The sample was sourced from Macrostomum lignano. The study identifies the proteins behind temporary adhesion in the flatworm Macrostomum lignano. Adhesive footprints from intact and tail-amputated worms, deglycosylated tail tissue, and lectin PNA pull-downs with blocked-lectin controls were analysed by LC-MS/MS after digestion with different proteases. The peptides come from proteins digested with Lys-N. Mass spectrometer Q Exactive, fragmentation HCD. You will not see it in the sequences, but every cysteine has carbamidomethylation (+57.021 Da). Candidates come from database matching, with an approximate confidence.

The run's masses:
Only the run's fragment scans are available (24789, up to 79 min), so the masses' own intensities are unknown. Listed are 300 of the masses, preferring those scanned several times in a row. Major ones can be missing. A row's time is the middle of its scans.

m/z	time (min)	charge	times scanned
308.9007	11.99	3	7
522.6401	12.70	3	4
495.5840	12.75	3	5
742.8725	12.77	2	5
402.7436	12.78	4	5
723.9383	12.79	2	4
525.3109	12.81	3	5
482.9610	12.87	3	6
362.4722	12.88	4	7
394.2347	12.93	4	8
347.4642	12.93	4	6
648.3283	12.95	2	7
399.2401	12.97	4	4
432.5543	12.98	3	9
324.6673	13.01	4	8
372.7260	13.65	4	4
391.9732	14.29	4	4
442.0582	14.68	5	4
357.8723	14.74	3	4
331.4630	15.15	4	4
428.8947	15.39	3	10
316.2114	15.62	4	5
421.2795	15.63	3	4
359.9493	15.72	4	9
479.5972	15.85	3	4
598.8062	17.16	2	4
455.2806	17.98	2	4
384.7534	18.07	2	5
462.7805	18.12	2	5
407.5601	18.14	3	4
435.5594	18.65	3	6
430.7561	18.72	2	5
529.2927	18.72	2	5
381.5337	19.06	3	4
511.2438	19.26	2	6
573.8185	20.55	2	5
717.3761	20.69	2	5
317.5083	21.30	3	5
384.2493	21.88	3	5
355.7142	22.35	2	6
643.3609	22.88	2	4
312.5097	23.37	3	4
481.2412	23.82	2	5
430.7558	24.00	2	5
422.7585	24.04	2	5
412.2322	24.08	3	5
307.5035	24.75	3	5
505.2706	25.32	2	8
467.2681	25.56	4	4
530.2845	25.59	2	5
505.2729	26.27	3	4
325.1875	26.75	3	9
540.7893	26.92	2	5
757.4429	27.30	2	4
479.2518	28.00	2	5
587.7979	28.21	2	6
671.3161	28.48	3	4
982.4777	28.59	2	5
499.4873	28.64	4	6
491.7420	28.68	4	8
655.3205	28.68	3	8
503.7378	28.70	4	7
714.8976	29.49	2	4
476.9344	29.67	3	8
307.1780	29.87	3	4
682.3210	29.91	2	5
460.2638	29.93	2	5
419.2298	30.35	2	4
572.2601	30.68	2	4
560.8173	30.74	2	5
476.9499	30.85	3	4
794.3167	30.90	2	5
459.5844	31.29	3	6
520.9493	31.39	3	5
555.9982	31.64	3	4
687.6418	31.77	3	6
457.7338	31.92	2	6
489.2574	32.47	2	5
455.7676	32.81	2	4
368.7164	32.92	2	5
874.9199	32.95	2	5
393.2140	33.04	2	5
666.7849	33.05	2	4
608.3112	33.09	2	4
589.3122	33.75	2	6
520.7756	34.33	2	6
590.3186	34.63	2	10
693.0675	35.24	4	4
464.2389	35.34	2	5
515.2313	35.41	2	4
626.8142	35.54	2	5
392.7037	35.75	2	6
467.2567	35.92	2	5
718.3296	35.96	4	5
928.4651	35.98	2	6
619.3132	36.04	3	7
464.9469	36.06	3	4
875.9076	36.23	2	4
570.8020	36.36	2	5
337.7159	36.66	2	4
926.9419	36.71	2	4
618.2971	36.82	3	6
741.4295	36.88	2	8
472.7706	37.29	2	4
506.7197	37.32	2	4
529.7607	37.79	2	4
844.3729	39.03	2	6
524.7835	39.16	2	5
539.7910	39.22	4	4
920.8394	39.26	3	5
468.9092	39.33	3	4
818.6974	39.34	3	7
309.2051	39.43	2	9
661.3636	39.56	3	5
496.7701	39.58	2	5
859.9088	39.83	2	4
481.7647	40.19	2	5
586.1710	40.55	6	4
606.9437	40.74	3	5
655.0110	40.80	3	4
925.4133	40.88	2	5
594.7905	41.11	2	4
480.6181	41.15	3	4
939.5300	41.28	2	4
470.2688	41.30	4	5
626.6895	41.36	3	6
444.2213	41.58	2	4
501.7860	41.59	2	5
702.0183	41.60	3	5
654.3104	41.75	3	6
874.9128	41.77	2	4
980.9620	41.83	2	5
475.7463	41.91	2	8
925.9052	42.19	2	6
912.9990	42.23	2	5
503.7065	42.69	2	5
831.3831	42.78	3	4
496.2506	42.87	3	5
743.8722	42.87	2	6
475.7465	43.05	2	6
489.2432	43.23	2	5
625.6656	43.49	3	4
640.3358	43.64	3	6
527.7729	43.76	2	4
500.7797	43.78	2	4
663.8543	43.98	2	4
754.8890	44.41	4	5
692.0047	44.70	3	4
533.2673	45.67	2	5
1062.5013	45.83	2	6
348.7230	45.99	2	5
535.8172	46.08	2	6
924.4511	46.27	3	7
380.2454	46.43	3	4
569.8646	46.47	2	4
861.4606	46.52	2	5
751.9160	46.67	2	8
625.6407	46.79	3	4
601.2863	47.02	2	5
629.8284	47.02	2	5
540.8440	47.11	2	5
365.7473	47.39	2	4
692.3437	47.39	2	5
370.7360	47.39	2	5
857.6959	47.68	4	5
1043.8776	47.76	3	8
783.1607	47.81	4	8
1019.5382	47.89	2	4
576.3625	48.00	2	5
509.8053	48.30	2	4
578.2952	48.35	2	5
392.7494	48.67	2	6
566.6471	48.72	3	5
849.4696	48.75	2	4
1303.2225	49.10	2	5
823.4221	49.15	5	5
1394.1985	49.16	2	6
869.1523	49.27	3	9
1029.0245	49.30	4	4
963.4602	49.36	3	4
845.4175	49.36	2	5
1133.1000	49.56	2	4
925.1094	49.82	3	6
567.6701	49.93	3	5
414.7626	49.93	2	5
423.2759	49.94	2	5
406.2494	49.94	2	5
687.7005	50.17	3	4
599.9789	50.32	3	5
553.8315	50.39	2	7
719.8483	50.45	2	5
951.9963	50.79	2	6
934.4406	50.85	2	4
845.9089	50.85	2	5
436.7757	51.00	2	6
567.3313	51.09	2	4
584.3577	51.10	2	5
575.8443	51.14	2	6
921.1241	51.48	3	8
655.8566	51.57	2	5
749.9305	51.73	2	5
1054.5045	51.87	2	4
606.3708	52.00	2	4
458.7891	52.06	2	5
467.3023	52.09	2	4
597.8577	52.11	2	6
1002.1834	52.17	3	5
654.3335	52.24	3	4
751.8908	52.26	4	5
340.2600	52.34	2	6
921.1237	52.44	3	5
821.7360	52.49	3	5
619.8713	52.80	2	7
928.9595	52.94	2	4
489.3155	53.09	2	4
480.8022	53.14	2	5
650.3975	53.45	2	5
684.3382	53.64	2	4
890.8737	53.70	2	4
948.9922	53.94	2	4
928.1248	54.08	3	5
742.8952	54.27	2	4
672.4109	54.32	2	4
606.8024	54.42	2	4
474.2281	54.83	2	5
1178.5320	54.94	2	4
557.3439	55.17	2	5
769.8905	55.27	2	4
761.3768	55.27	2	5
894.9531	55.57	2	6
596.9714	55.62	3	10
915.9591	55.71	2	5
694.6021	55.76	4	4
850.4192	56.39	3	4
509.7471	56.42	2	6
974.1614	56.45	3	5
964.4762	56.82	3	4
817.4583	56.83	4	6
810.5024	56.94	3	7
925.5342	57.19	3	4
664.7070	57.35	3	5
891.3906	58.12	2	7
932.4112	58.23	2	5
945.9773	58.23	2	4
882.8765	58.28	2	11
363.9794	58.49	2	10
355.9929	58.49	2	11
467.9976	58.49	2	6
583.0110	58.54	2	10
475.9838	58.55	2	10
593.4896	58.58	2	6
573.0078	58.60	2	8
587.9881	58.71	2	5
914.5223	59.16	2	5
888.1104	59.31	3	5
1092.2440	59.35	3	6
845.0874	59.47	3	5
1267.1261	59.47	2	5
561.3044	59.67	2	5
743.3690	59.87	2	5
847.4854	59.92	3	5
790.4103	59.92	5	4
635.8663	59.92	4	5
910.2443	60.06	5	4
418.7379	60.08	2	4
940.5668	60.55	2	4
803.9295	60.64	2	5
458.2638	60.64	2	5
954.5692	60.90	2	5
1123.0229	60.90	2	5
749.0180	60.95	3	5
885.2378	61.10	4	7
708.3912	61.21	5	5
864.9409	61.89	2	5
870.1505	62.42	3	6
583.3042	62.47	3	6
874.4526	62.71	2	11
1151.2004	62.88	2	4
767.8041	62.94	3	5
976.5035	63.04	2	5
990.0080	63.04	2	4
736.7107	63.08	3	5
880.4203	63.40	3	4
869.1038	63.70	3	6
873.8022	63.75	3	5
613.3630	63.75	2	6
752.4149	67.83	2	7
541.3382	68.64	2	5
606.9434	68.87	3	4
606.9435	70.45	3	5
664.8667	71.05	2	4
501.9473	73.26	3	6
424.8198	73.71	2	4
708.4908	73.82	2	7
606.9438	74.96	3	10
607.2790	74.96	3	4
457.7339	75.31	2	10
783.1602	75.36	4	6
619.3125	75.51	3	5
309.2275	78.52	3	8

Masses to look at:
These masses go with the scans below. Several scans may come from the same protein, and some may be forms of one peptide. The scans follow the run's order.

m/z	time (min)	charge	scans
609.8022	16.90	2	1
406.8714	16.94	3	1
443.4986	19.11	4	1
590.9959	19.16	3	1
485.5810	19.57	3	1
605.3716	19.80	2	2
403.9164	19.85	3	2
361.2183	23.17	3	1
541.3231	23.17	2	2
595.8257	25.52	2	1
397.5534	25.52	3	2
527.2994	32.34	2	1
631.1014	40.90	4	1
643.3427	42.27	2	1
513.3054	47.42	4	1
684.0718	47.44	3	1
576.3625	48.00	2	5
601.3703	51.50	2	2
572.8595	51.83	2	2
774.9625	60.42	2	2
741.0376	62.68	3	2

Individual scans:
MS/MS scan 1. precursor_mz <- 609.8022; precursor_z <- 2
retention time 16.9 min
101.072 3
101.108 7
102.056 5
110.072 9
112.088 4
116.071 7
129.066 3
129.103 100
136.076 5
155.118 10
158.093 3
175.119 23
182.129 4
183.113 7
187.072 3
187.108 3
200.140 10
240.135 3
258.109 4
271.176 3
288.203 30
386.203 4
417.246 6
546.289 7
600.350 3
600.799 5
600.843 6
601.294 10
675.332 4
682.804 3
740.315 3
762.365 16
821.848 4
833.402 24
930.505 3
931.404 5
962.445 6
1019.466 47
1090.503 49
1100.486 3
Top hit: KAGEASEEELR
Probability correct: 0.99
From: 60S ribosomal protein L13 (BOX15_Mlig006280g1, A0A267FI49)
Identified fragments: 101.07 -> internal AG-CO, 101.11 -> a1, 102.06 -> Imm-E, 112.09 -> Imm-R-NH3, 129.07 -> internal AG, 158.09 -> y1-NH3, 175.12 -> y1, 182.13 -> b2-H2O, 183.11 -> b2-NH3, 187.07 -> internal GE, 200.14 -> b2, 240.14 -> b3-NH3, 258.11 -> internal AGE, 271.18 -> y2-NH3, 288.20 -> y2, 386.20 -> b4, 417.25 -> y3, 546.29 -> y4, 600.80 -> p-H2O^2+, 601.29 -> p-NH3^2+, 675.33 -> y5, 762.37 -> y6, 833.40 -> y7, 931.40 -> b9, 962.45 -> y8, 1019.47 -> y9, 1090.50 -> y10

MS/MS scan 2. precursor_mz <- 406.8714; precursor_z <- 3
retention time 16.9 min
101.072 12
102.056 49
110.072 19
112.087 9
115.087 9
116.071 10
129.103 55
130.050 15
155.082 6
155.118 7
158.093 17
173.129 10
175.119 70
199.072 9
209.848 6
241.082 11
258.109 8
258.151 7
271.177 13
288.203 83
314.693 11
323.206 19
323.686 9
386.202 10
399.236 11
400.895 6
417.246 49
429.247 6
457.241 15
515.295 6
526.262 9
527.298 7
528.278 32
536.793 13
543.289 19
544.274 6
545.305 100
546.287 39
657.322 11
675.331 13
The same neutral mass as scan 1, at another charge and at about the same time. The peaks in common include that scan's b4, y1, y2, y3, y4 and y5.
Top hit: KAGEASEEELR
Probability correct: 0.99
From: 60S ribosomal protein L13 (BOX15_Mlig006280g1, A0A267FI49)
Identified fragments: 102.06 -> Imm-E, 112.09 -> Imm-R-NH3, 158.09 -> y1-NH3, 175.12 -> y1, 258.11 -> internal AGE, 271.18 -> y2-NH3, 288.20 -> y2, 386.20 -> b4, 399.24 -> y3-H2O, 417.25 -> y3, 429.25 -> a5, 457.24 -> b5, 526.26 -> b6-H2O, 528.28 -> y4-H2O, 544.27 -> b6, 546.29 -> y4, 657.32 -> y5-H2O, 675.33 -> y5

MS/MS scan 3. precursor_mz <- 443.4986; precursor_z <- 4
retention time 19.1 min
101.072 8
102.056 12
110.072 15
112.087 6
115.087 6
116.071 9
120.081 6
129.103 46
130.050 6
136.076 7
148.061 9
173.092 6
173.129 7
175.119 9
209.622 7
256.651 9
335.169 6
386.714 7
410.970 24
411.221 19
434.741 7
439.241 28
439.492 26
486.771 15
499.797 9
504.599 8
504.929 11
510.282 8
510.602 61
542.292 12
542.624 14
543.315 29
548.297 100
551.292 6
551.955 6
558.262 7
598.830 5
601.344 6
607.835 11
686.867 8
Top hit: KNRSAESLQRNAQRL
Probability correct: 0.99
From: 60S ribosomal protein L13 (BOX15_Mlig006280g1, A0A267FI49)
Identified fragments: 101.07 -> Imm-Q, 102.06 -> Imm-E, 112.09 -> Imm-R-NH3, 335.17 -> b6-NH3^2+, 434.74 -> b8-H2O^2+, 439.24 -> p-NH3^4+, 439.49 -> p-NH3^4+ M+1, 499.80 -> y8^2+, 510.28 -> y13^3+, 543.32 -> y9^2+, 548.30 -> y14^3+, 598.83 -> y10-H2O^2+, 601.34 -> y5, 607.84 -> y10^2+, 686.87 -> y12^2+

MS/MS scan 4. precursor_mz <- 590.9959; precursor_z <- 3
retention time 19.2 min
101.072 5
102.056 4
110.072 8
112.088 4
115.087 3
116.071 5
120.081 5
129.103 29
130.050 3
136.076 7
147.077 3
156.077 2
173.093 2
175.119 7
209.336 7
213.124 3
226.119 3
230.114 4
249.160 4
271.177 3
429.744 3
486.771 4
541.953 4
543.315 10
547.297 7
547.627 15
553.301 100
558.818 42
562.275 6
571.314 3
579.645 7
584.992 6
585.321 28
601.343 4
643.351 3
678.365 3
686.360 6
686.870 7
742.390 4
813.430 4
Same neutral mass as scan 3, at another charge and at about the same time. The peaks in common include that scan's y5, y9^2+ and y12^2+.
Top hit: KNRSAESLQRNAQRL
Probability correct: 0.90
From: 60S ribosomal protein L13 (BOX15_Mlig006280g1, A0A267FI49)
Identified fragments: 101.07 -> Imm-Q, 102.06 -> Imm-E, 112.09 -> Imm-R-NH3, 226.12 -> b2-NH3, 271.18 -> y2-NH3, 543.32 -> y9^2+, 584.99 -> p-H2O^3+, 585.32 -> p-NH3^3+, 601.34 -> y5, 643.35 -> y11^2+, 678.37 -> b12^2+, 686.36 -> b6, 686.87 -> y12^2+, 742.39 -> b13^2+, 813.43 -> y14-NH3^2+

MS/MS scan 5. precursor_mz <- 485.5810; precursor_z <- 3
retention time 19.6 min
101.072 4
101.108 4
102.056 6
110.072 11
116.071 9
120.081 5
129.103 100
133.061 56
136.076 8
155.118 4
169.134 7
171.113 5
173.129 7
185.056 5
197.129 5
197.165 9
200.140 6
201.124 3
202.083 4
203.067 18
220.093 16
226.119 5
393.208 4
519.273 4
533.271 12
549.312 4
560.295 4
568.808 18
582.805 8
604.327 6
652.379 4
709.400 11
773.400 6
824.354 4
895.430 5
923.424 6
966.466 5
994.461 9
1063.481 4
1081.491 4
Top hit: KISSNYRESVASN
Probability correct: 0.90
From: Uncharacterized protein (BOX15_Mlig011350g1, A0A267EXP9)
Identified fragments: 101.11 -> a1, 102.06 -> Imm-E, 133.06 -> y1, 136.08 -> Imm-Y, 202.08 -> y2-H2O, 203.07 -> y2-NH3, 220.09 -> y2, 533.27 -> b9^2+, 582.81 -> b10^2+

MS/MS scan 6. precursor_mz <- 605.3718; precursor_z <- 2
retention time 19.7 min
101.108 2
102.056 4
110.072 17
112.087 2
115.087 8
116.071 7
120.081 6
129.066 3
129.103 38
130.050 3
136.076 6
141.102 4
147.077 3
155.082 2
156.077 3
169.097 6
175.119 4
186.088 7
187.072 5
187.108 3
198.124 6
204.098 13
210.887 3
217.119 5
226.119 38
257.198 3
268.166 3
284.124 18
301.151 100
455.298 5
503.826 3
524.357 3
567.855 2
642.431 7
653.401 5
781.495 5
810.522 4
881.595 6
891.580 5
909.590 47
Top hit: KKKGSLPAVPQG
Probability correct: 0.99
From: Histone H2A (A0A1I8IR38)
Identified fragments: 101.11 -> a1, 141.10 -> internal PA-CO, 169.10 -> internal PA, 186.09 -> y2-H2O, 187.07 -> y2-NH3, 198.12 -> internal PQ-CO, 204.10 -> y2, 226.12 -> internal PQ, 257.20 -> b2, 268.17 -> internal PAV, 284.12 -> y3-NH3, 301.15 -> y3, 455.30 -> b9^2+, 503.83 -> b10^2+, 567.86 -> b11^2+, 642.43 -> b6, 810.52 -> b8, 881.60 -> a9, 891.58 -> b9-H2O, 909.59 -> b9

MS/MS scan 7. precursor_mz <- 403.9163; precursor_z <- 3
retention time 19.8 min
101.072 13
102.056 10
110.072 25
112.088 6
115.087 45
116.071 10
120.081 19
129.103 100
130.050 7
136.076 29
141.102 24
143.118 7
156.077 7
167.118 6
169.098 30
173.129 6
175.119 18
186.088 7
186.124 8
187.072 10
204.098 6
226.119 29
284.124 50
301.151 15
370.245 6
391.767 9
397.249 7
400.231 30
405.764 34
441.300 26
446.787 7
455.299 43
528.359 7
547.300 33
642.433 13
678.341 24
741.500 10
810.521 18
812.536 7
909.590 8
Same neutral mass as scan 6, in a different charge state and at about the same time. The peaks in common include that scan's b6, b8, b9, b9^2+, y2 and y3.
Top hit: KKKGSLPAVPQG
Probability correct: 0.99
From: Histone H2A (A0A1I8IR38)
Identified fragments: 101.07 -> Imm-Q, 129.10 -> b2^2+, 141.10 -> internal PA-CO, 169.10 -> internal PA, 186.09 -> y2-H2O, 186.12 -> internal KG, 187.07 -> y2-NH3, 204.10 -> y2, 226.12 -> internal PQ, 284.12 -> y3-NH3, 301.15 -> y3, 370.25 -> b7^2+, 397.25 -> b8-NH3^2+, 405.76 -> b8^2+, 446.79 -> b9-NH3^2+, 455.30 -> b9^2+, 642.43 -> b6, 810.52 -> b8, 909.59 -> b9

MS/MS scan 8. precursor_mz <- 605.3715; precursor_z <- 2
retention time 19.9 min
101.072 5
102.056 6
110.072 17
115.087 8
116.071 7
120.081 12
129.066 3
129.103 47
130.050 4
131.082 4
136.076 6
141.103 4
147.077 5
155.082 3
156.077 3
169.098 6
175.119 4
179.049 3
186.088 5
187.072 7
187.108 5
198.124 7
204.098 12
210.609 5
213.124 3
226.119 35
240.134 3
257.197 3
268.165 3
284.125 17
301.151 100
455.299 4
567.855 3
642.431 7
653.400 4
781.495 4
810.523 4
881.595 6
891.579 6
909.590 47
The same precursor as scan 6 and at about the same time. Recurring here: scan 6's b2, b6, b8, b9, b9^2+, b11^2+, y2 and y3.
Top hit: KKKGSLPAVPQG
Probability correct: 0.99
From: Histone H2A (A0A1I8IR38)
Identified fragments: 101.07 -> Imm-Q, 141.10 -> internal PA-CO, 169.10 -> internal PA, 186.09 -> y2-H2O, 187.07 -> y2-NH3, 198.12 -> internal PQ-CO, 204.10 -> y2, 226.12 -> internal PQ, 257.20 -> b2, 268.17 -> internal PAV, 284.13 -> y3-NH3, 301.15 -> y3, 455.30 -> b9^2+, 567.86 -> b11^2+, 642.43 -> b6, 810.52 -> b8, 881.60 -> a9, 891.58 -> b9-H2O, 909.59 -> b9

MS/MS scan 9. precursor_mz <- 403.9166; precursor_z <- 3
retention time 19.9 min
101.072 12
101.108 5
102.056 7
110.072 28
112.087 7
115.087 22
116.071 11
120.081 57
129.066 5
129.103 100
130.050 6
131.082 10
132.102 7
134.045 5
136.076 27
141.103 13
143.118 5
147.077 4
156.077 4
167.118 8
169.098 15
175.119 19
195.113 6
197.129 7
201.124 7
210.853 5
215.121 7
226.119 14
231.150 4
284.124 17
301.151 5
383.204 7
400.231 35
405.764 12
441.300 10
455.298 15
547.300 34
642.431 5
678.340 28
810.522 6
Same neutral mass as scan 8, at another charge and at about the same time. The peaks in common include that scan's b6, b8, b9^2+ and y3.
Top hit: KKKGSLPAVPQG
Probability correct: 0.90
From: Histone H2A (A0A1I8IR38)
Identified fragments: 101.07 -> Imm-Q, 101.11 -> a1, 129.10 -> b2^2+, 284.12 -> y3-NH3, 301.15 -> y3, 405.76 -> b8^2+, 455.30 -> b9^2+, 642.43 -> b6, 810.52 -> b8

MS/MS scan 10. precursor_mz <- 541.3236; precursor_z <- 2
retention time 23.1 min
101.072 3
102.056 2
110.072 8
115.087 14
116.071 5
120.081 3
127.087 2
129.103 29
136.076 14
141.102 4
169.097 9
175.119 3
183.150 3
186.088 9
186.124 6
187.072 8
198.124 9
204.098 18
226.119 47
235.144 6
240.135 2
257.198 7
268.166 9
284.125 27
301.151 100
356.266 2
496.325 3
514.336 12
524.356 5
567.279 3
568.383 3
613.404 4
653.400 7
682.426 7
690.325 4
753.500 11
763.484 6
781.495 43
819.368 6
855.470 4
Relative to scan 7, this peptide measures about 128.09 Da lighter. Shared peaks include that scan's y2 and y3. Moved by the same mass: that scan's b6 to 514.34 (b5 here), b8 to 682.43 (b7 here), b9 to 781.50 (b8 here).
Top hit: KKGSLPAVPQG
Probability correct: 0.99
From: Histone H2A (A0A1I8IR38)
Identified fragments: 101.07 -> Imm-Q, 141.10 -> internal PA-CO, 169.10 -> internal PA, 186.09 -> y2-H2O, 186.12 -> internal KG, 187.07 -> y2-NH3, 198.12 -> internal PQ-CO, 204.10 -> y2, 226.12 -> internal PQ, 257.20 -> b2, 268.17 -> internal PAV, 284.13 -> y3-NH3, 301.15 -> y3, 496.33 -> b5-H2O, 514.34 -> b5, 682.43 -> b7, 753.50 -> a8, 763.48 -> b8-H2O, 781.50 -> b8

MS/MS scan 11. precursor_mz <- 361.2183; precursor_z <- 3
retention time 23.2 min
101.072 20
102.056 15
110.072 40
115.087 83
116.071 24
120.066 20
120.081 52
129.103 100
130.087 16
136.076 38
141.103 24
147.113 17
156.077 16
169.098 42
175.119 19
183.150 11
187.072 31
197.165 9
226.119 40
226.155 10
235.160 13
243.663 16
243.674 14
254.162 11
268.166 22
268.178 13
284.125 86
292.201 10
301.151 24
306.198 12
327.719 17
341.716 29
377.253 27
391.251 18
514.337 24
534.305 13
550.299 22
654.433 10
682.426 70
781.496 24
The same neutral mass as scan 10, in a different charge state and at about the same time. The peaks in common include scan 10's b5, b7, b8 and y3.
Top hit: KKGSLPAVPQG
Probability correct: 0.99
From: Histone H2A (A0A1I8IR38)
Identified fragments: 101.07 -> Imm-Q, 129.10 -> b2^2+, 187.07 -> y2-NH3, 268.17 -> internal PAV, 284.13 -> y3-NH3, 301.15 -> y3, 306.20 -> b6^2+, 341.72 -> b7^2+, 391.25 -> b8^2+, 514.34 -> b5, 654.43 -> a7, 682.43 -> b7, 781.50 -> b8

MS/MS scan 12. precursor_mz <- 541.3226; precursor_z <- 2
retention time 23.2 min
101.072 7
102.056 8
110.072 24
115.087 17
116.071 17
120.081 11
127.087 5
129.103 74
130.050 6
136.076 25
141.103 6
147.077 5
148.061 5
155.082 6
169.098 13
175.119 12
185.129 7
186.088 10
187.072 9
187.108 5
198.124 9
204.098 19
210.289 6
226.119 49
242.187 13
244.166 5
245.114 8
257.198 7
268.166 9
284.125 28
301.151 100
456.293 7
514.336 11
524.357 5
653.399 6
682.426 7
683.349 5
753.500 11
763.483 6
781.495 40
The same precursor as scan 10 and at about the same time. Recurring here: that scan's b2, b5, b7, b8, y2 and y3.
Top hit: KKGSLPAVPQG
Probability correct: 0.99
From: Histone H2A (A0A1I8IR38)
Identified fragments: 101.07 -> Imm-Q, 186.09 -> y2-H2O, 187.07 -> y2-NH3, 204.10 -> y2, 257.20 -> b2, 268.17 -> internal PAV, 284.13 -> y3-NH3, 301.15 -> y3, 514.34 -> b5, 682.43 -> b7, 753.50 -> a8, 763.48 -> b8-H2O, 781.50 -> b8

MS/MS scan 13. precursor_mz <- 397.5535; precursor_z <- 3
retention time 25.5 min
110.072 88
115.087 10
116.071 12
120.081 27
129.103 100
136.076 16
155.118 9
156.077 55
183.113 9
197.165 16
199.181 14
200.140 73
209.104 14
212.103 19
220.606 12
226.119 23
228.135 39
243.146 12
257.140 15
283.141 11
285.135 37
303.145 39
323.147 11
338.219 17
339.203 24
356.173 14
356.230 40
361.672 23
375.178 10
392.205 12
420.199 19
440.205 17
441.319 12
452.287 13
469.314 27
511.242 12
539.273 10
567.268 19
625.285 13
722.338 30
Top hit: KNIIPNAHFH
Probability correct: 0.99
From: 60S ribosomal protein L13 (BOX15_Mlig006280g1, A0A267FI49)
Identified fragments: 110.07 -> Imm-H, 120.08 -> Imm-F, 156.08 -> y1, 200.14 -> internal NI-CO, 209.10 -> internal AH, 212.10 -> internal PN, 220.61 -> y3^2+, 226.12 -> b2-NH3, 228.14 -> internal NI, 243.15 -> b2, 283.14 -> internal PNA, 285.14 -> y2-H2O, 303.15 -> y2, 323.15 -> internal NAH, 338.22 -> b3-H2O, 339.20 -> b3-NH3, 356.17 -> internal AHF, 356.23 -> b3, 361.67 -> y6^2+, 420.20 -> internal PNAH, 440.21 -> y3, 441.32 -> a4, 452.29 -> b4-NH3, 469.31 -> b4, 511.24 -> y4, 567.27 -> internal PNAHF, 625.29 -> y5, 722.34 -> y6

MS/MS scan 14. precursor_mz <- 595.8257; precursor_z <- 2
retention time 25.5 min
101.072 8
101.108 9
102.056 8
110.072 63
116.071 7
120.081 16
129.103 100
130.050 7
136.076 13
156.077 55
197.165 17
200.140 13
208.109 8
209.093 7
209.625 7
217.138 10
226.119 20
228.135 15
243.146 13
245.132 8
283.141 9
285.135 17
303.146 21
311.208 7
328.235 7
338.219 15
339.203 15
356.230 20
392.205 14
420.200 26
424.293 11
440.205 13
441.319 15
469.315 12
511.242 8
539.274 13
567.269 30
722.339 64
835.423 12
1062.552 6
The same neutral mass as scan 13, in a different charge state and at about the same time. Recurring here: scan 13's b2, b3, b4, y1, y2, y3, y4 and y6.
Top hit: KNIIPNAHFH
Probability correct: 0.99
From: 60S ribosomal protein L13 (BOX15_Mlig006280g1, A0A267FI49)
Identified fragments: 101.11 -> a1, 110.07 -> Imm-H, 120.08 -> Imm-F, 156.08 -> y1, 200.14 -> internal NI-CO, 226.12 -> b2-NH3, 228.14 -> internal NI, 243.15 -> b2, 283.14 -> internal PNA, 285.14 -> y2-H2O, 303.15 -> y2, 328.24 -> a3, 338.22 -> b3-H2O, 339.20 -> b3-NH3, 356.23 -> b3, 420.20 -> internal PNAH, 440.21 -> y3, 441.32 -> a4, 469.32 -> b4, 511.24 -> y4, 567.27 -> internal PNAHF, 722.34 -> y6, 835.42 -> y7, 1062.55 -> y9

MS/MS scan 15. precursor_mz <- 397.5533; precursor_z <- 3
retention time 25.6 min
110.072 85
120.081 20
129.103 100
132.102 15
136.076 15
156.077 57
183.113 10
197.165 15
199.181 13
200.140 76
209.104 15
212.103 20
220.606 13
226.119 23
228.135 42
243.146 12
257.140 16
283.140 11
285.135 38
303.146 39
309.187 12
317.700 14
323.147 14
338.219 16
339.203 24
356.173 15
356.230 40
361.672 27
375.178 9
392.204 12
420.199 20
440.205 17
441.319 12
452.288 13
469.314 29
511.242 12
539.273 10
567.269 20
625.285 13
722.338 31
The same precursor as scan 13 and at about the same time. The peaks in common include that scan's y1, y2, y3, y3^2+, y4, y5, y6 and y6^2+.
Top hit: KNIIPNAHFH
Probability correct: 0.99
From: 60S ribosomal protein L13 (BOX15_Mlig006280g1, A0A267FI49)
Identified fragments: 110.07 -> Imm-H, 120.08 -> Imm-F, 156.08 -> y1, 200.14 -> internal NI-CO, 209.10 -> internal AH, 212.10 -> internal PN, 220.61 -> y3^2+, 226.12 -> b2-NH3, 228.14 -> internal NI, 243.15 -> b2, 283.14 -> internal PNA, 285.14 -> y2-H2O, 303.15 -> y2, 323.15 -> internal NAH, 338.22 -> b3-H2O, 339.20 -> b3-NH3, 356.17 -> internal AHF, 356.23 -> b3, 361.67 -> y6^2+, 420.20 -> internal PNAH, 440.21 -> y3, 441.32 -> a4, 452.29 -> b4-NH3, 469.31 -> b4, 511.24 -> y4, 567.27 -> internal PNAHF, 625.29 -> y5, 722.34 -> y6

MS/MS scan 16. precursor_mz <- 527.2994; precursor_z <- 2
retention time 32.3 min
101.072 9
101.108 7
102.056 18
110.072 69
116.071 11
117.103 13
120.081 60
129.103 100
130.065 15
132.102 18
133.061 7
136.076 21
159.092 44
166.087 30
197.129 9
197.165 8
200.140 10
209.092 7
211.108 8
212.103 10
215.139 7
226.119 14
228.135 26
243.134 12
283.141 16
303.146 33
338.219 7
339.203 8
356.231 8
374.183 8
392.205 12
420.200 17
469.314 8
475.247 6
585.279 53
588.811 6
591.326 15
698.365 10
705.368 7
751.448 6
Relative to scan 14, the neutral mass is about 137.05 Da lighter. The peaks in common include that scan's b3 and b4. Shifted by that mass: scan 14's y3 to 303.15 (y2 here), y4 to 374.18 (y3 here), y6 to 585.28 (y5 here), y7 to 698.37 (y6 here).
Top hit: KNIIPNAHF
Probability correct: 0.99
From: 60S ribosomal protein L13 (BOX15_Mlig006280g1, A0A267FI49)
Identified fragments: 101.11 -> a1, 110.07 -> Imm-H, 120.08 -> Imm-F, 166.09 -> y1, 200.14 -> internal NI-CO, 212.10 -> internal PN, 226.12 -> b2-NH3, 228.14 -> internal NI, 283.14 -> internal PNA, 303.15 -> y2, 338.22 -> b3-H2O, 339.20 -> b3-NH3, 356.23 -> b3, 374.18 -> y3, 420.20 -> internal PNAH, 469.31 -> b4, 585.28 -> y5, 698.37 -> y6, 751.45 -> b7

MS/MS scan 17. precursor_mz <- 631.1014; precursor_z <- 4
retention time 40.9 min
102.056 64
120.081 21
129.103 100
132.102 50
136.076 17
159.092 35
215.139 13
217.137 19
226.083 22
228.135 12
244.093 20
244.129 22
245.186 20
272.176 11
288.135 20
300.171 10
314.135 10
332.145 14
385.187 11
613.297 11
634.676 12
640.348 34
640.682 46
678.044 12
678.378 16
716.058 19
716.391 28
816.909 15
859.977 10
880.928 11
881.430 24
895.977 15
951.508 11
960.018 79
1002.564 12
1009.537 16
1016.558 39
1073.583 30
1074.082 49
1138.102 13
Top hit: KTVTPRHIMLGVRNDAELNELL via the M+2 peak
Probability correct: 0.90
From: Histone H2A (A0A1I8IR38)
Identified fragments: 102.06 -> Imm-E, 132.10 -> y1, 245.19 -> y2, 640.35 -> b17^3+, 640.68 -> b17^3+ M+1, 678.04 -> b18^3+, 678.38 -> b18^3+ M+1, 716.06 -> b19^3+, 716.39 -> b19^3+ M+1, 859.98 -> b15^2+, 951.51 -> b17-NH3^2+, 960.02 -> b17^2+, 1016.56 -> b18^2+, 1073.58 -> b19^2+, 1074.08 -> b19^2+ M+1, 1138.10 -> b20^2+

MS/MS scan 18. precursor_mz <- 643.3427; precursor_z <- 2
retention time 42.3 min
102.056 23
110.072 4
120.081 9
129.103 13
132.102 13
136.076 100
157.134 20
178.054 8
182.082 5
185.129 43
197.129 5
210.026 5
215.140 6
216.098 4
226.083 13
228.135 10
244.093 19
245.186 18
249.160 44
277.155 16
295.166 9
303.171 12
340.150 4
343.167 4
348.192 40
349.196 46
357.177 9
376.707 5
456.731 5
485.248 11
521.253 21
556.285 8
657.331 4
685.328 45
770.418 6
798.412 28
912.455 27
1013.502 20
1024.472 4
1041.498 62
Top hit: VRNDAELNELL
Probability correct: 0.99
From: Histone H2A (A0A1I8IR38)
Identified fragments: 102.06 -> Imm-E, 132.10 -> y1, 245.19 -> y2, 343.17 -> b6^2+, 357.18 -> internal ELN, 456.73 -> b8^2+, 485.25 -> b4, 521.25 -> b9^2+, 556.29 -> b5, 657.33 -> a6, 685.33 -> b6, 770.42 -> a7, 798.41 -> b7, 912.46 -> b8, 1013.50 -> a9, 1024.47 -> b9-NH3, 1041.50 -> b9

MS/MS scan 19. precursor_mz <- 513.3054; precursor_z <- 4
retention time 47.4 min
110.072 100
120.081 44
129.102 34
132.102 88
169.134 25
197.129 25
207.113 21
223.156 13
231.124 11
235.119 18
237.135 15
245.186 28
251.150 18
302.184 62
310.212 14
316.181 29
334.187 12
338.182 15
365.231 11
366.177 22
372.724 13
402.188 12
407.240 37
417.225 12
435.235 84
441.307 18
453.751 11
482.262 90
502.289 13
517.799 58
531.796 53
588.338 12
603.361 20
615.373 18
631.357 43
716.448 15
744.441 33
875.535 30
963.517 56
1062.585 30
Top hit: KHVHISFGGVLPSIHPVLL
Probability correct: 0.99
From: Histone H2A (A0A1I8IR38)
Identified fragments: 110.07 -> Imm-H, 120.08 -> Imm-F, 132.10 -> y1, 169.13 -> internal PV-CO, 197.13 -> internal PV, 223.16 -> internal HI-CO, 235.12 -> internal HP, 237.14 -> internal HV, 245.19 -> y2, 251.15 -> internal HI, 310.21 -> internal VLP, 334.19 -> internal HPV, 338.18 -> internal HIS, 365.23 -> b3, 435.24 -> internal PSIH, 441.31 -> y4, 453.75 -> b8^2+, 482.26 -> b9^2+, 502.29 -> b4, 531.80 -> b10^2+, 588.34 -> b11^2+, 615.37 -> b5, 631.36 -> internal PSIHPV, 875.54 -> y8, 963.52 -> b9, 1062.59 -> b10

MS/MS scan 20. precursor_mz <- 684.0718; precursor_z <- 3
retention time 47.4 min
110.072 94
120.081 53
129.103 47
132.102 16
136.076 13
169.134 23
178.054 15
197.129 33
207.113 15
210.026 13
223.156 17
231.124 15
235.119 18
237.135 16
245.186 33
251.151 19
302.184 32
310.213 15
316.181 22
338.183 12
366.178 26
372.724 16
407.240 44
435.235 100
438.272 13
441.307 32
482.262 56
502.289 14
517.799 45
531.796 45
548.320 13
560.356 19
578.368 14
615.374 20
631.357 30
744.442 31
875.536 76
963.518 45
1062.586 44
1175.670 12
The same neutral mass as scan 19, in a different charge state and at about the same time. Shared peaks include that scan's b9, b9^2+, b10, b10^2+, y1, y2, y4 and y8.
Top hit: KHVHISFGGVLPSIHPVLL
Probability correct: 0.99
From: Histone H2A (A0A1I8IR38)
Identified fragments: 110.07 -> Imm-H, 120.08 -> Imm-F, 132.10 -> y1, 169.13 -> internal PV-CO, 197.13 -> internal PV, 223.16 -> internal HI-CO, 235.12 -> internal HP, 237.14 -> internal HV, 245.19 -> y2, 251.15 -> internal HI, 310.21 -> internal VLP, 338.18 -> internal HIS, 435.24 -> internal PSIH, 438.27 -> y8^2+, 441.31 -> y4, 482.26 -> b9^2+, 502.29 -> b4, 531.80 -> b10^2+, 578.37 -> y5, 615.37 -> b5, 631.36 -> internal PSIHPV, 875.54 -> y8, 963.52 -> b9, 1062.59 -> b10, 1175.67 -> b11

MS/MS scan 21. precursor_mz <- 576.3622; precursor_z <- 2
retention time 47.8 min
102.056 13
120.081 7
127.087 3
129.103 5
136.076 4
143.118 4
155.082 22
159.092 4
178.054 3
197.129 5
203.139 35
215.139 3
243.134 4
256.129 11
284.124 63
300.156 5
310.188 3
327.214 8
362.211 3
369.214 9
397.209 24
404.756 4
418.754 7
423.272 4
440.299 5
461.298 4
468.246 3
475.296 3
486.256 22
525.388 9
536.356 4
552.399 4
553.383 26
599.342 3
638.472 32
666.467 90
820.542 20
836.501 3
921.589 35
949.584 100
Top hit: KKETVLHLAL
Probability correct: 0.30
From: Uncharacterized protein (BOX15_Mlig002051g1, A0A267GWD8), if the peptide is right
Identified fragments: 102.06 -> Imm-E, 203.14 -> y2, 369.21 -> b3-NH3, 418.75 -> b7^2+, 475.30 -> b8^2+, 836.50 -> b7, 921.59 -> a8, 949.58 -> b8

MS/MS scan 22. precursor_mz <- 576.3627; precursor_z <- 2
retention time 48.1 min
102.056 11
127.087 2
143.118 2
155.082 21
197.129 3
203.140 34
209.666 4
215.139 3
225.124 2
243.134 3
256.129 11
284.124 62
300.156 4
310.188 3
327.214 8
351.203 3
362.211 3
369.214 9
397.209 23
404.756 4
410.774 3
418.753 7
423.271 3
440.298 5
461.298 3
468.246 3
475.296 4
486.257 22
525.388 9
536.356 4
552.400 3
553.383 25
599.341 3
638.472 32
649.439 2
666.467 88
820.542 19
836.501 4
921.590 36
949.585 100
Top hit: unidentified

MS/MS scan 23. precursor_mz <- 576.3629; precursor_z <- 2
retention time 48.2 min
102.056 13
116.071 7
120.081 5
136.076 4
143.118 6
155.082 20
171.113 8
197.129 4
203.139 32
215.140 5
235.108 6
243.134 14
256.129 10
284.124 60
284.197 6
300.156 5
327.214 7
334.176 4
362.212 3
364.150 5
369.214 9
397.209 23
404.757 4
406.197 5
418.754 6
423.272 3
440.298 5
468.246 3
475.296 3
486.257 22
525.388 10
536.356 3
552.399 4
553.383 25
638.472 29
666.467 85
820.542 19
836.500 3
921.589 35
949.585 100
Top hit: no confident match

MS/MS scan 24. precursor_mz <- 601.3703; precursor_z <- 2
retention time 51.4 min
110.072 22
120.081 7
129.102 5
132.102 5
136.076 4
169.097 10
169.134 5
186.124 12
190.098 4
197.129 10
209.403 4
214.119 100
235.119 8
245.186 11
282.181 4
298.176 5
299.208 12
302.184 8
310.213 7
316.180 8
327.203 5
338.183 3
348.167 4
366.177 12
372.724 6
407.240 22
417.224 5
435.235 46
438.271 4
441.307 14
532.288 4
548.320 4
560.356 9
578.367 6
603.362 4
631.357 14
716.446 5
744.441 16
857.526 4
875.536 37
Compared with scan 19, this peptide measures about 848.47 Da lighter. Shared peaks include that scan's y1, y2, y4 and y8. Shifted by that mass: that scan's b10 to 214.12 (b3 here).
Top hit: GGVLPSIHPVLL
Probability correct: 0.99
From: Histone H2A (A0A1I8IR38)
Identified fragments: 110.07 -> Imm-H, 132.10 -> y1, 169.13 -> internal PV-CO, 186.12 -> a3, 197.13 -> internal PV, 214.12 -> b3, 235.12 -> internal HP, 245.19 -> y2, 298.18 -> internal LPS, 299.21 -> a4, 310.21 -> internal VLP, 327.20 -> b4, 338.18 -> internal SIH, 435.24 -> internal PSIH, 438.27 -> y8^2+, 441.31 -> y4, 532.29 -> internal PSIHP, 578.37 -> y5, 631.36 -> internal PSIHPV, 857.53 -> y8-H2O, 875.54 -> y8

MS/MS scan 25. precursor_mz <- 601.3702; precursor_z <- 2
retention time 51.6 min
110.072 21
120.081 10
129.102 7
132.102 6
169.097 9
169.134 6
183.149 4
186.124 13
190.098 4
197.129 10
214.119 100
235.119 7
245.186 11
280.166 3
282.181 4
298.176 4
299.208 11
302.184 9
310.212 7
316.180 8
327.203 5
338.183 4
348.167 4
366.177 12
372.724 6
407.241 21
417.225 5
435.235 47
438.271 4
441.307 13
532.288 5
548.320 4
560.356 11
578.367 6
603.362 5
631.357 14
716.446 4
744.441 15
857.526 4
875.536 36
The same precursor as scan 24 and at about the same time. Shared peaks include scan 24's b3, b4, y1, y2, y4, y5, y8 and y8^2+.
Top hit: GGVLPSIHPVLL
Probability correct: 0.99
From: Histone H2A (A0A1I8IR38)
Identified fragments: 110.07 -> Imm-H, 132.10 -> y1, 169.13 -> internal PV-CO, 186.12 -> a3, 197.13 -> internal PV, 214.12 -> b3, 235.12 -> internal HP, 245.19 -> y2, 280.17 -> internal LPS-H2O, 298.18 -> internal LPS, 299.21 -> a4, 310.21 -> internal VLP, 327.20 -> b4, 338.18 -> internal SIH, 435.24 -> internal PSIH, 438.27 -> y8^2+, 441.31 -> y4, 532.29 -> internal PSIHP, 578.37 -> y5, 631.36 -> internal PSIHPV, 857.53 -> y8-H2O, 875.54 -> y8

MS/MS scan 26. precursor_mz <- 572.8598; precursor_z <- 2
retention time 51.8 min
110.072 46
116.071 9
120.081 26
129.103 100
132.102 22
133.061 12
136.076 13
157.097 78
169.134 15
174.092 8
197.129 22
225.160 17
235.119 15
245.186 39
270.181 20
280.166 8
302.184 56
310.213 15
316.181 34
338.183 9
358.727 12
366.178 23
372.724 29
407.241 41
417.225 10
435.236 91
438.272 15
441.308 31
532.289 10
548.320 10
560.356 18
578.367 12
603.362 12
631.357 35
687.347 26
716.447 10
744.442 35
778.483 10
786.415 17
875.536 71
Relative to scan 25, the neutral mass is about 57.02 Da lighter. Shared peaks include that scan's y1, y2, y4, y5, y8 and y8^2+. Shifted by that mass: that scan's b3 to 157.10 (b2 here), b4 to 270.18 (b3 here).
Top hit: GVLPSIHPVLL
Probability correct: 0.99
From: Histone H2A (A0A1I8IR38)
Identified fragments: 110.07 -> Imm-H, 129.10 -> a2, 132.10 -> y1, 157.10 -> b2, 169.13 -> internal PV-CO, 197.13 -> internal PV, 235.12 -> internal HP, 245.19 -> y2, 270.18 -> b3, 310.21 -> internal VLP, 338.18 -> internal SIH, 435.24 -> internal PSIH, 438.27 -> y8^2+, 441.31 -> y4, 532.29 -> internal PSIHP, 578.37 -> y5, 631.36 -> internal PSIHPV, 778.48 -> y7, 875.54 -> y8

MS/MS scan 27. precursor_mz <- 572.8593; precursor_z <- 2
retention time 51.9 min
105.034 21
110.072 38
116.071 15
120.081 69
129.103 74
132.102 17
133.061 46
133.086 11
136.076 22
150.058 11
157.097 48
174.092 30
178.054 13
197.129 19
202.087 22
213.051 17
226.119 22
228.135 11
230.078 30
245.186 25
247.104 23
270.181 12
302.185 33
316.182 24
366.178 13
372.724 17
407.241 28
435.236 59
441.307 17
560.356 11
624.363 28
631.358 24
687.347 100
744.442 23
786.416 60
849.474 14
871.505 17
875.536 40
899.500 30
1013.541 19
The same precursor as scan 26 and at about the same time. Shared peaks include scan 26's b2, b3, y1, y2, y4 and y8.
Top hit: GVLPSIHPVLL
Probability correct: 0.99
From: Histone H2A (A0A1I8IR38)
Identified fragments: 110.07 -> Imm-H, 129.10 -> a2, 132.10 -> y1, 157.10 -> b2, 245.19 -> y2, 270.18 -> b3, 435.24 -> internal PSIH, 441.31 -> y4, 631.36 -> internal PSIHPV, 875.54 -> y8

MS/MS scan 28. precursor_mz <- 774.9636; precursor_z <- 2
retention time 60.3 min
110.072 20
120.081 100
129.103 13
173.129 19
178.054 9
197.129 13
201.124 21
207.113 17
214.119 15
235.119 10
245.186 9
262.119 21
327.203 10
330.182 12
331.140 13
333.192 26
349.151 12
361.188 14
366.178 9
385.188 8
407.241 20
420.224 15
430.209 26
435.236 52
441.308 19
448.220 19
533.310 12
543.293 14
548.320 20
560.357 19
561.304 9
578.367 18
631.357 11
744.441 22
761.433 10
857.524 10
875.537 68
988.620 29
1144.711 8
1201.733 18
Relative to scan 24, the neutral mass is about 347.19 Da heavier. Recurring here: scan 24's y2, y4, y5 and y8. Shifted by that mass: that scan's b3 to 561.30 (b6 here).
Top hit: ISFGGVLPSIHPVLL
Probability correct: 0.99
From: Histone H2A (A0A1I8IR38)
Identified fragments: 110.07 -> Imm-H, 120.08 -> Imm-F, 173.13 -> a2, 197.13 -> internal PV, 201.12 -> b2, 214.12 -> internal GGV, 235.12 -> internal HP, 245.19 -> y2, 262.12 -> internal FGG, 327.20 -> internal GGVL, 330.18 -> b3-H2O, 349.15 -> internal SFGG, 361.19 -> internal FGGV, 435.24 -> internal PSIH, 441.31 -> y4, 533.31 -> a6, 543.29 -> b6-H2O, 561.30 -> b6, 578.37 -> y5, 631.36 -> internal PSIHPV, 857.52 -> y8-H2O, 875.54 -> y8, 988.62 -> y9, 1144.71 -> y11, 1201.73 -> y12

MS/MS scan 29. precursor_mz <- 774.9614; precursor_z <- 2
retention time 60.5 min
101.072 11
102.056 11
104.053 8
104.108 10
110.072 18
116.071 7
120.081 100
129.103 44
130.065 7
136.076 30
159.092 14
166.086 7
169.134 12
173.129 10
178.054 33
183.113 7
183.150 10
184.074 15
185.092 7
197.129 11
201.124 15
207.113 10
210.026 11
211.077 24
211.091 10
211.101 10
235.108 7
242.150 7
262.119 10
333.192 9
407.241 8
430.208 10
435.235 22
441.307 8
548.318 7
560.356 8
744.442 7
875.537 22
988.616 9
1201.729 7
Same precursor as scan 28 and at about the same time. Shared peaks include that scan's b2, y4, y8, y9 and y12.
Top hit: ISFGGVLPSIHPVLL
Probability correct: 0.90
From: Histone H2A (A0A1I8IR38)
Identified fragments: 110.07 -> Imm-H, 120.08 -> Imm-F, 173.13 -> a2, 183.11 -> b2-H2O, 201.12 -> b2, 262.12 -> internal FGG, 435.24 -> internal PSIH, 441.31 -> y4, 875.54 -> y8, 988.62 -> y9, 1201.73 -> y12

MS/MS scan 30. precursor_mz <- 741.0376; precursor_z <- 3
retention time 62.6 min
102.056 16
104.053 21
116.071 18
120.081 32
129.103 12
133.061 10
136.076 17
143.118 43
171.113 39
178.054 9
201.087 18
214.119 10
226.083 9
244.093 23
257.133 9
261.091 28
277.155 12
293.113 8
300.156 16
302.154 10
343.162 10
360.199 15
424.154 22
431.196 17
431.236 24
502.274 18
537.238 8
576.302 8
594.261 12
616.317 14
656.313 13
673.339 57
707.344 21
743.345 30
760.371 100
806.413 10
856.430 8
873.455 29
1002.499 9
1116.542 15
Top hit: AVMEYLVAEVNELSGNAARAN
Probability correct: 0.99
From: Histone H2A (A0A1I8IR38)
Identified fragments: 102.06 -> Imm-E, 104.05 -> Imm-M, 133.06 -> y1, 136.08 -> Imm-Y, 143.12 -> a2, 171.11 -> b2, 201.09 -> internal AE, 214.12 -> internal VN, 226.08 -> internal NE-H2O, 244.09 -> internal NE, 261.09 -> internal ME, 277.16 -> internal YL, 293.11 -> internal EY, 300.16 -> internal VAE, 302.15 -> b3, 343.16 -> internal EVN, 360.20 -> y3, 424.15 -> internal MEY, 431.20 -> b4, 431.24 -> y4, 502.27 -> y5, 537.24 -> internal MEYL, 594.26 -> b5, 616.32 -> y6, 656.31 -> y7-NH3, 673.34 -> y7, 707.34 -> b6, 743.35 -> y8-NH3, 760.37 -> y8, 806.41 -> b7, 856.43 -> y9-NH3, 873.46 -> y9, 1002.50 -> y10, 1116.54 -> y11

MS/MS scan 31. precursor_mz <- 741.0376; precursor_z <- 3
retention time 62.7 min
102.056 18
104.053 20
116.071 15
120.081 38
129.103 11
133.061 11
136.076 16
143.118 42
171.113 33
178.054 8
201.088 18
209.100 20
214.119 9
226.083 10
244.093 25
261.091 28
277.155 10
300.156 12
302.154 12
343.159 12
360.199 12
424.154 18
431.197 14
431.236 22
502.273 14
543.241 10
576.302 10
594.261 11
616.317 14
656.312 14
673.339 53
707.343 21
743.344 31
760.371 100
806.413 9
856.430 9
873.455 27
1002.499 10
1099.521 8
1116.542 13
Same precursor as scan 30 and at about the same time. The peaks in common include that scan's y4, y5, y6, y7, y8, y9, y10 and y11.
Top hit: AVMEYLVAEVNELSGNAARAN
Probability correct: 0.99
From: Histone H2A (A0A1I8IR38)
Identified fragments: 102.06 -> Imm-E, 104.05 -> Imm-M, 133.06 -> y1, 136.08 -> Imm-Y, 143.12 -> a2, 171.11 -> b2, 201.09 -> internal AE, 214.12 -> internal VN, 226.08 -> internal NE-H2O, 244.09 -> internal NE, 261.09 -> internal ME, 277.16 -> internal YL, 300.16 -> internal VAE, 302.15 -> b3, 343.16 -> internal EVN, 360.20 -> y3, 424.15 -> internal MEY, 431.20 -> b4, 431.24 -> y4, 502.27 -> y5, 594.26 -> b5, 616.32 -> y6, 656.31 -> y7-NH3, 673.34 -> y7, 707.34 -> b6, 743.34 -> y8-NH3, 760.37 -> y8, 806.41 -> b7, 856.43 -> y9-NH3, 873.46 -> y9, 1002.50 -> y10, 1099.52 -> y11-NH3, 1116.54 -> y11

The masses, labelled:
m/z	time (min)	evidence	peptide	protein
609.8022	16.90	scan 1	KAGEASEEELR	60S ribosomal protein L13 (A0A267FI49)
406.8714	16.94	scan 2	KAGEASEEELR	60S ribosomal protein L13 (A0A267FI49)
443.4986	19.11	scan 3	KNRSAESLQRNAQRL	60S ribosomal protein L13 (A0A267FI49)
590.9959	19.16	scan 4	KNRSAESLQRNAQRL	60S ribosomal protein L13 (A0A267FI49)
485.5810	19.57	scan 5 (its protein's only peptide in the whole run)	KISSNYRESVASN	Uncharacterized protein (A0A267EXP9) (rests on one peptide)
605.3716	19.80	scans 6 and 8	KKKGSLPAVPQG	Histone H2A (A0A1I8IR38)
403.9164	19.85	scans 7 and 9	KKKGSLPAVPQG	Histone H2A (A0A1I8IR38)
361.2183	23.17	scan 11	KKGSLPAVPQG	Histone H2A (A0A1I8IR38)
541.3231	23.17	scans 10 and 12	KKGSLPAVPQG	Histone H2A (A0A1I8IR38)
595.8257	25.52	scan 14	KNIIPNAHFH	60S ribosomal protein L13 (A0A267FI49)
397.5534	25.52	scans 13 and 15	KNIIPNAHFH	60S ribosomal protein L13 (A0A267FI49)
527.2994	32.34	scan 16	KNIIPNAHF	60S ribosomal protein L13 (A0A267FI49)
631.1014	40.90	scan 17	KTVTPRHIMLGVRNDAELNELL via the M+2 peak	Histone H2A (A0A1I8IR38)
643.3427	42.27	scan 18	VRNDAELNELL	Histone H2A (A0A1I8IR38)
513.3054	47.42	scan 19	KHVHISFGGVLPSIHPVLL	Histone H2A (A0A1I8IR38)
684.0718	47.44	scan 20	KHVHISFGGVLPSIHPVLL	Histone H2A (A0A1I8IR38)
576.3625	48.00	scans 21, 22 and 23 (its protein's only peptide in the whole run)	KKETVLHLAL (only a guess)	Uncharacterized protein (A0A267GWD8), if the peptide is right (rests on one peptide)
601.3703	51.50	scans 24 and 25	GGVLPSIHPVLL	Histone H2A (A0A1I8IR38)
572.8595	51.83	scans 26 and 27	GVLPSIHPVLL	Histone H2A (A0A1I8IR38)
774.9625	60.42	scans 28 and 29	ISFGGVLPSIHPVLL	Histone H2A (A0A1I8IR38)
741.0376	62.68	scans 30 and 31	AVMEYLVAEVNELSGNAARAN	Histone H2A (A0A1I8IR38)

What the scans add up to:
- Scans 1, 2, 3, 4, 13, 14, 15 and 16: 4 peptides of 60S ribosomal protein L13 (BOX15_Mlig006280g1, A0A267FI49). These scans cover residues 8-17, 105-119 and 137-147 of its 210 residues.
- Scans 6, 7, 8, 9, 10, 11, 12, 17, 18, 19, 20, 24, 25, 26, 27, 28, 29, 30 and 31: 9 peptides of Histone H2A (A0A1I8IR38). These scans cover residues 57-77 and 80-132 of its 135 residues.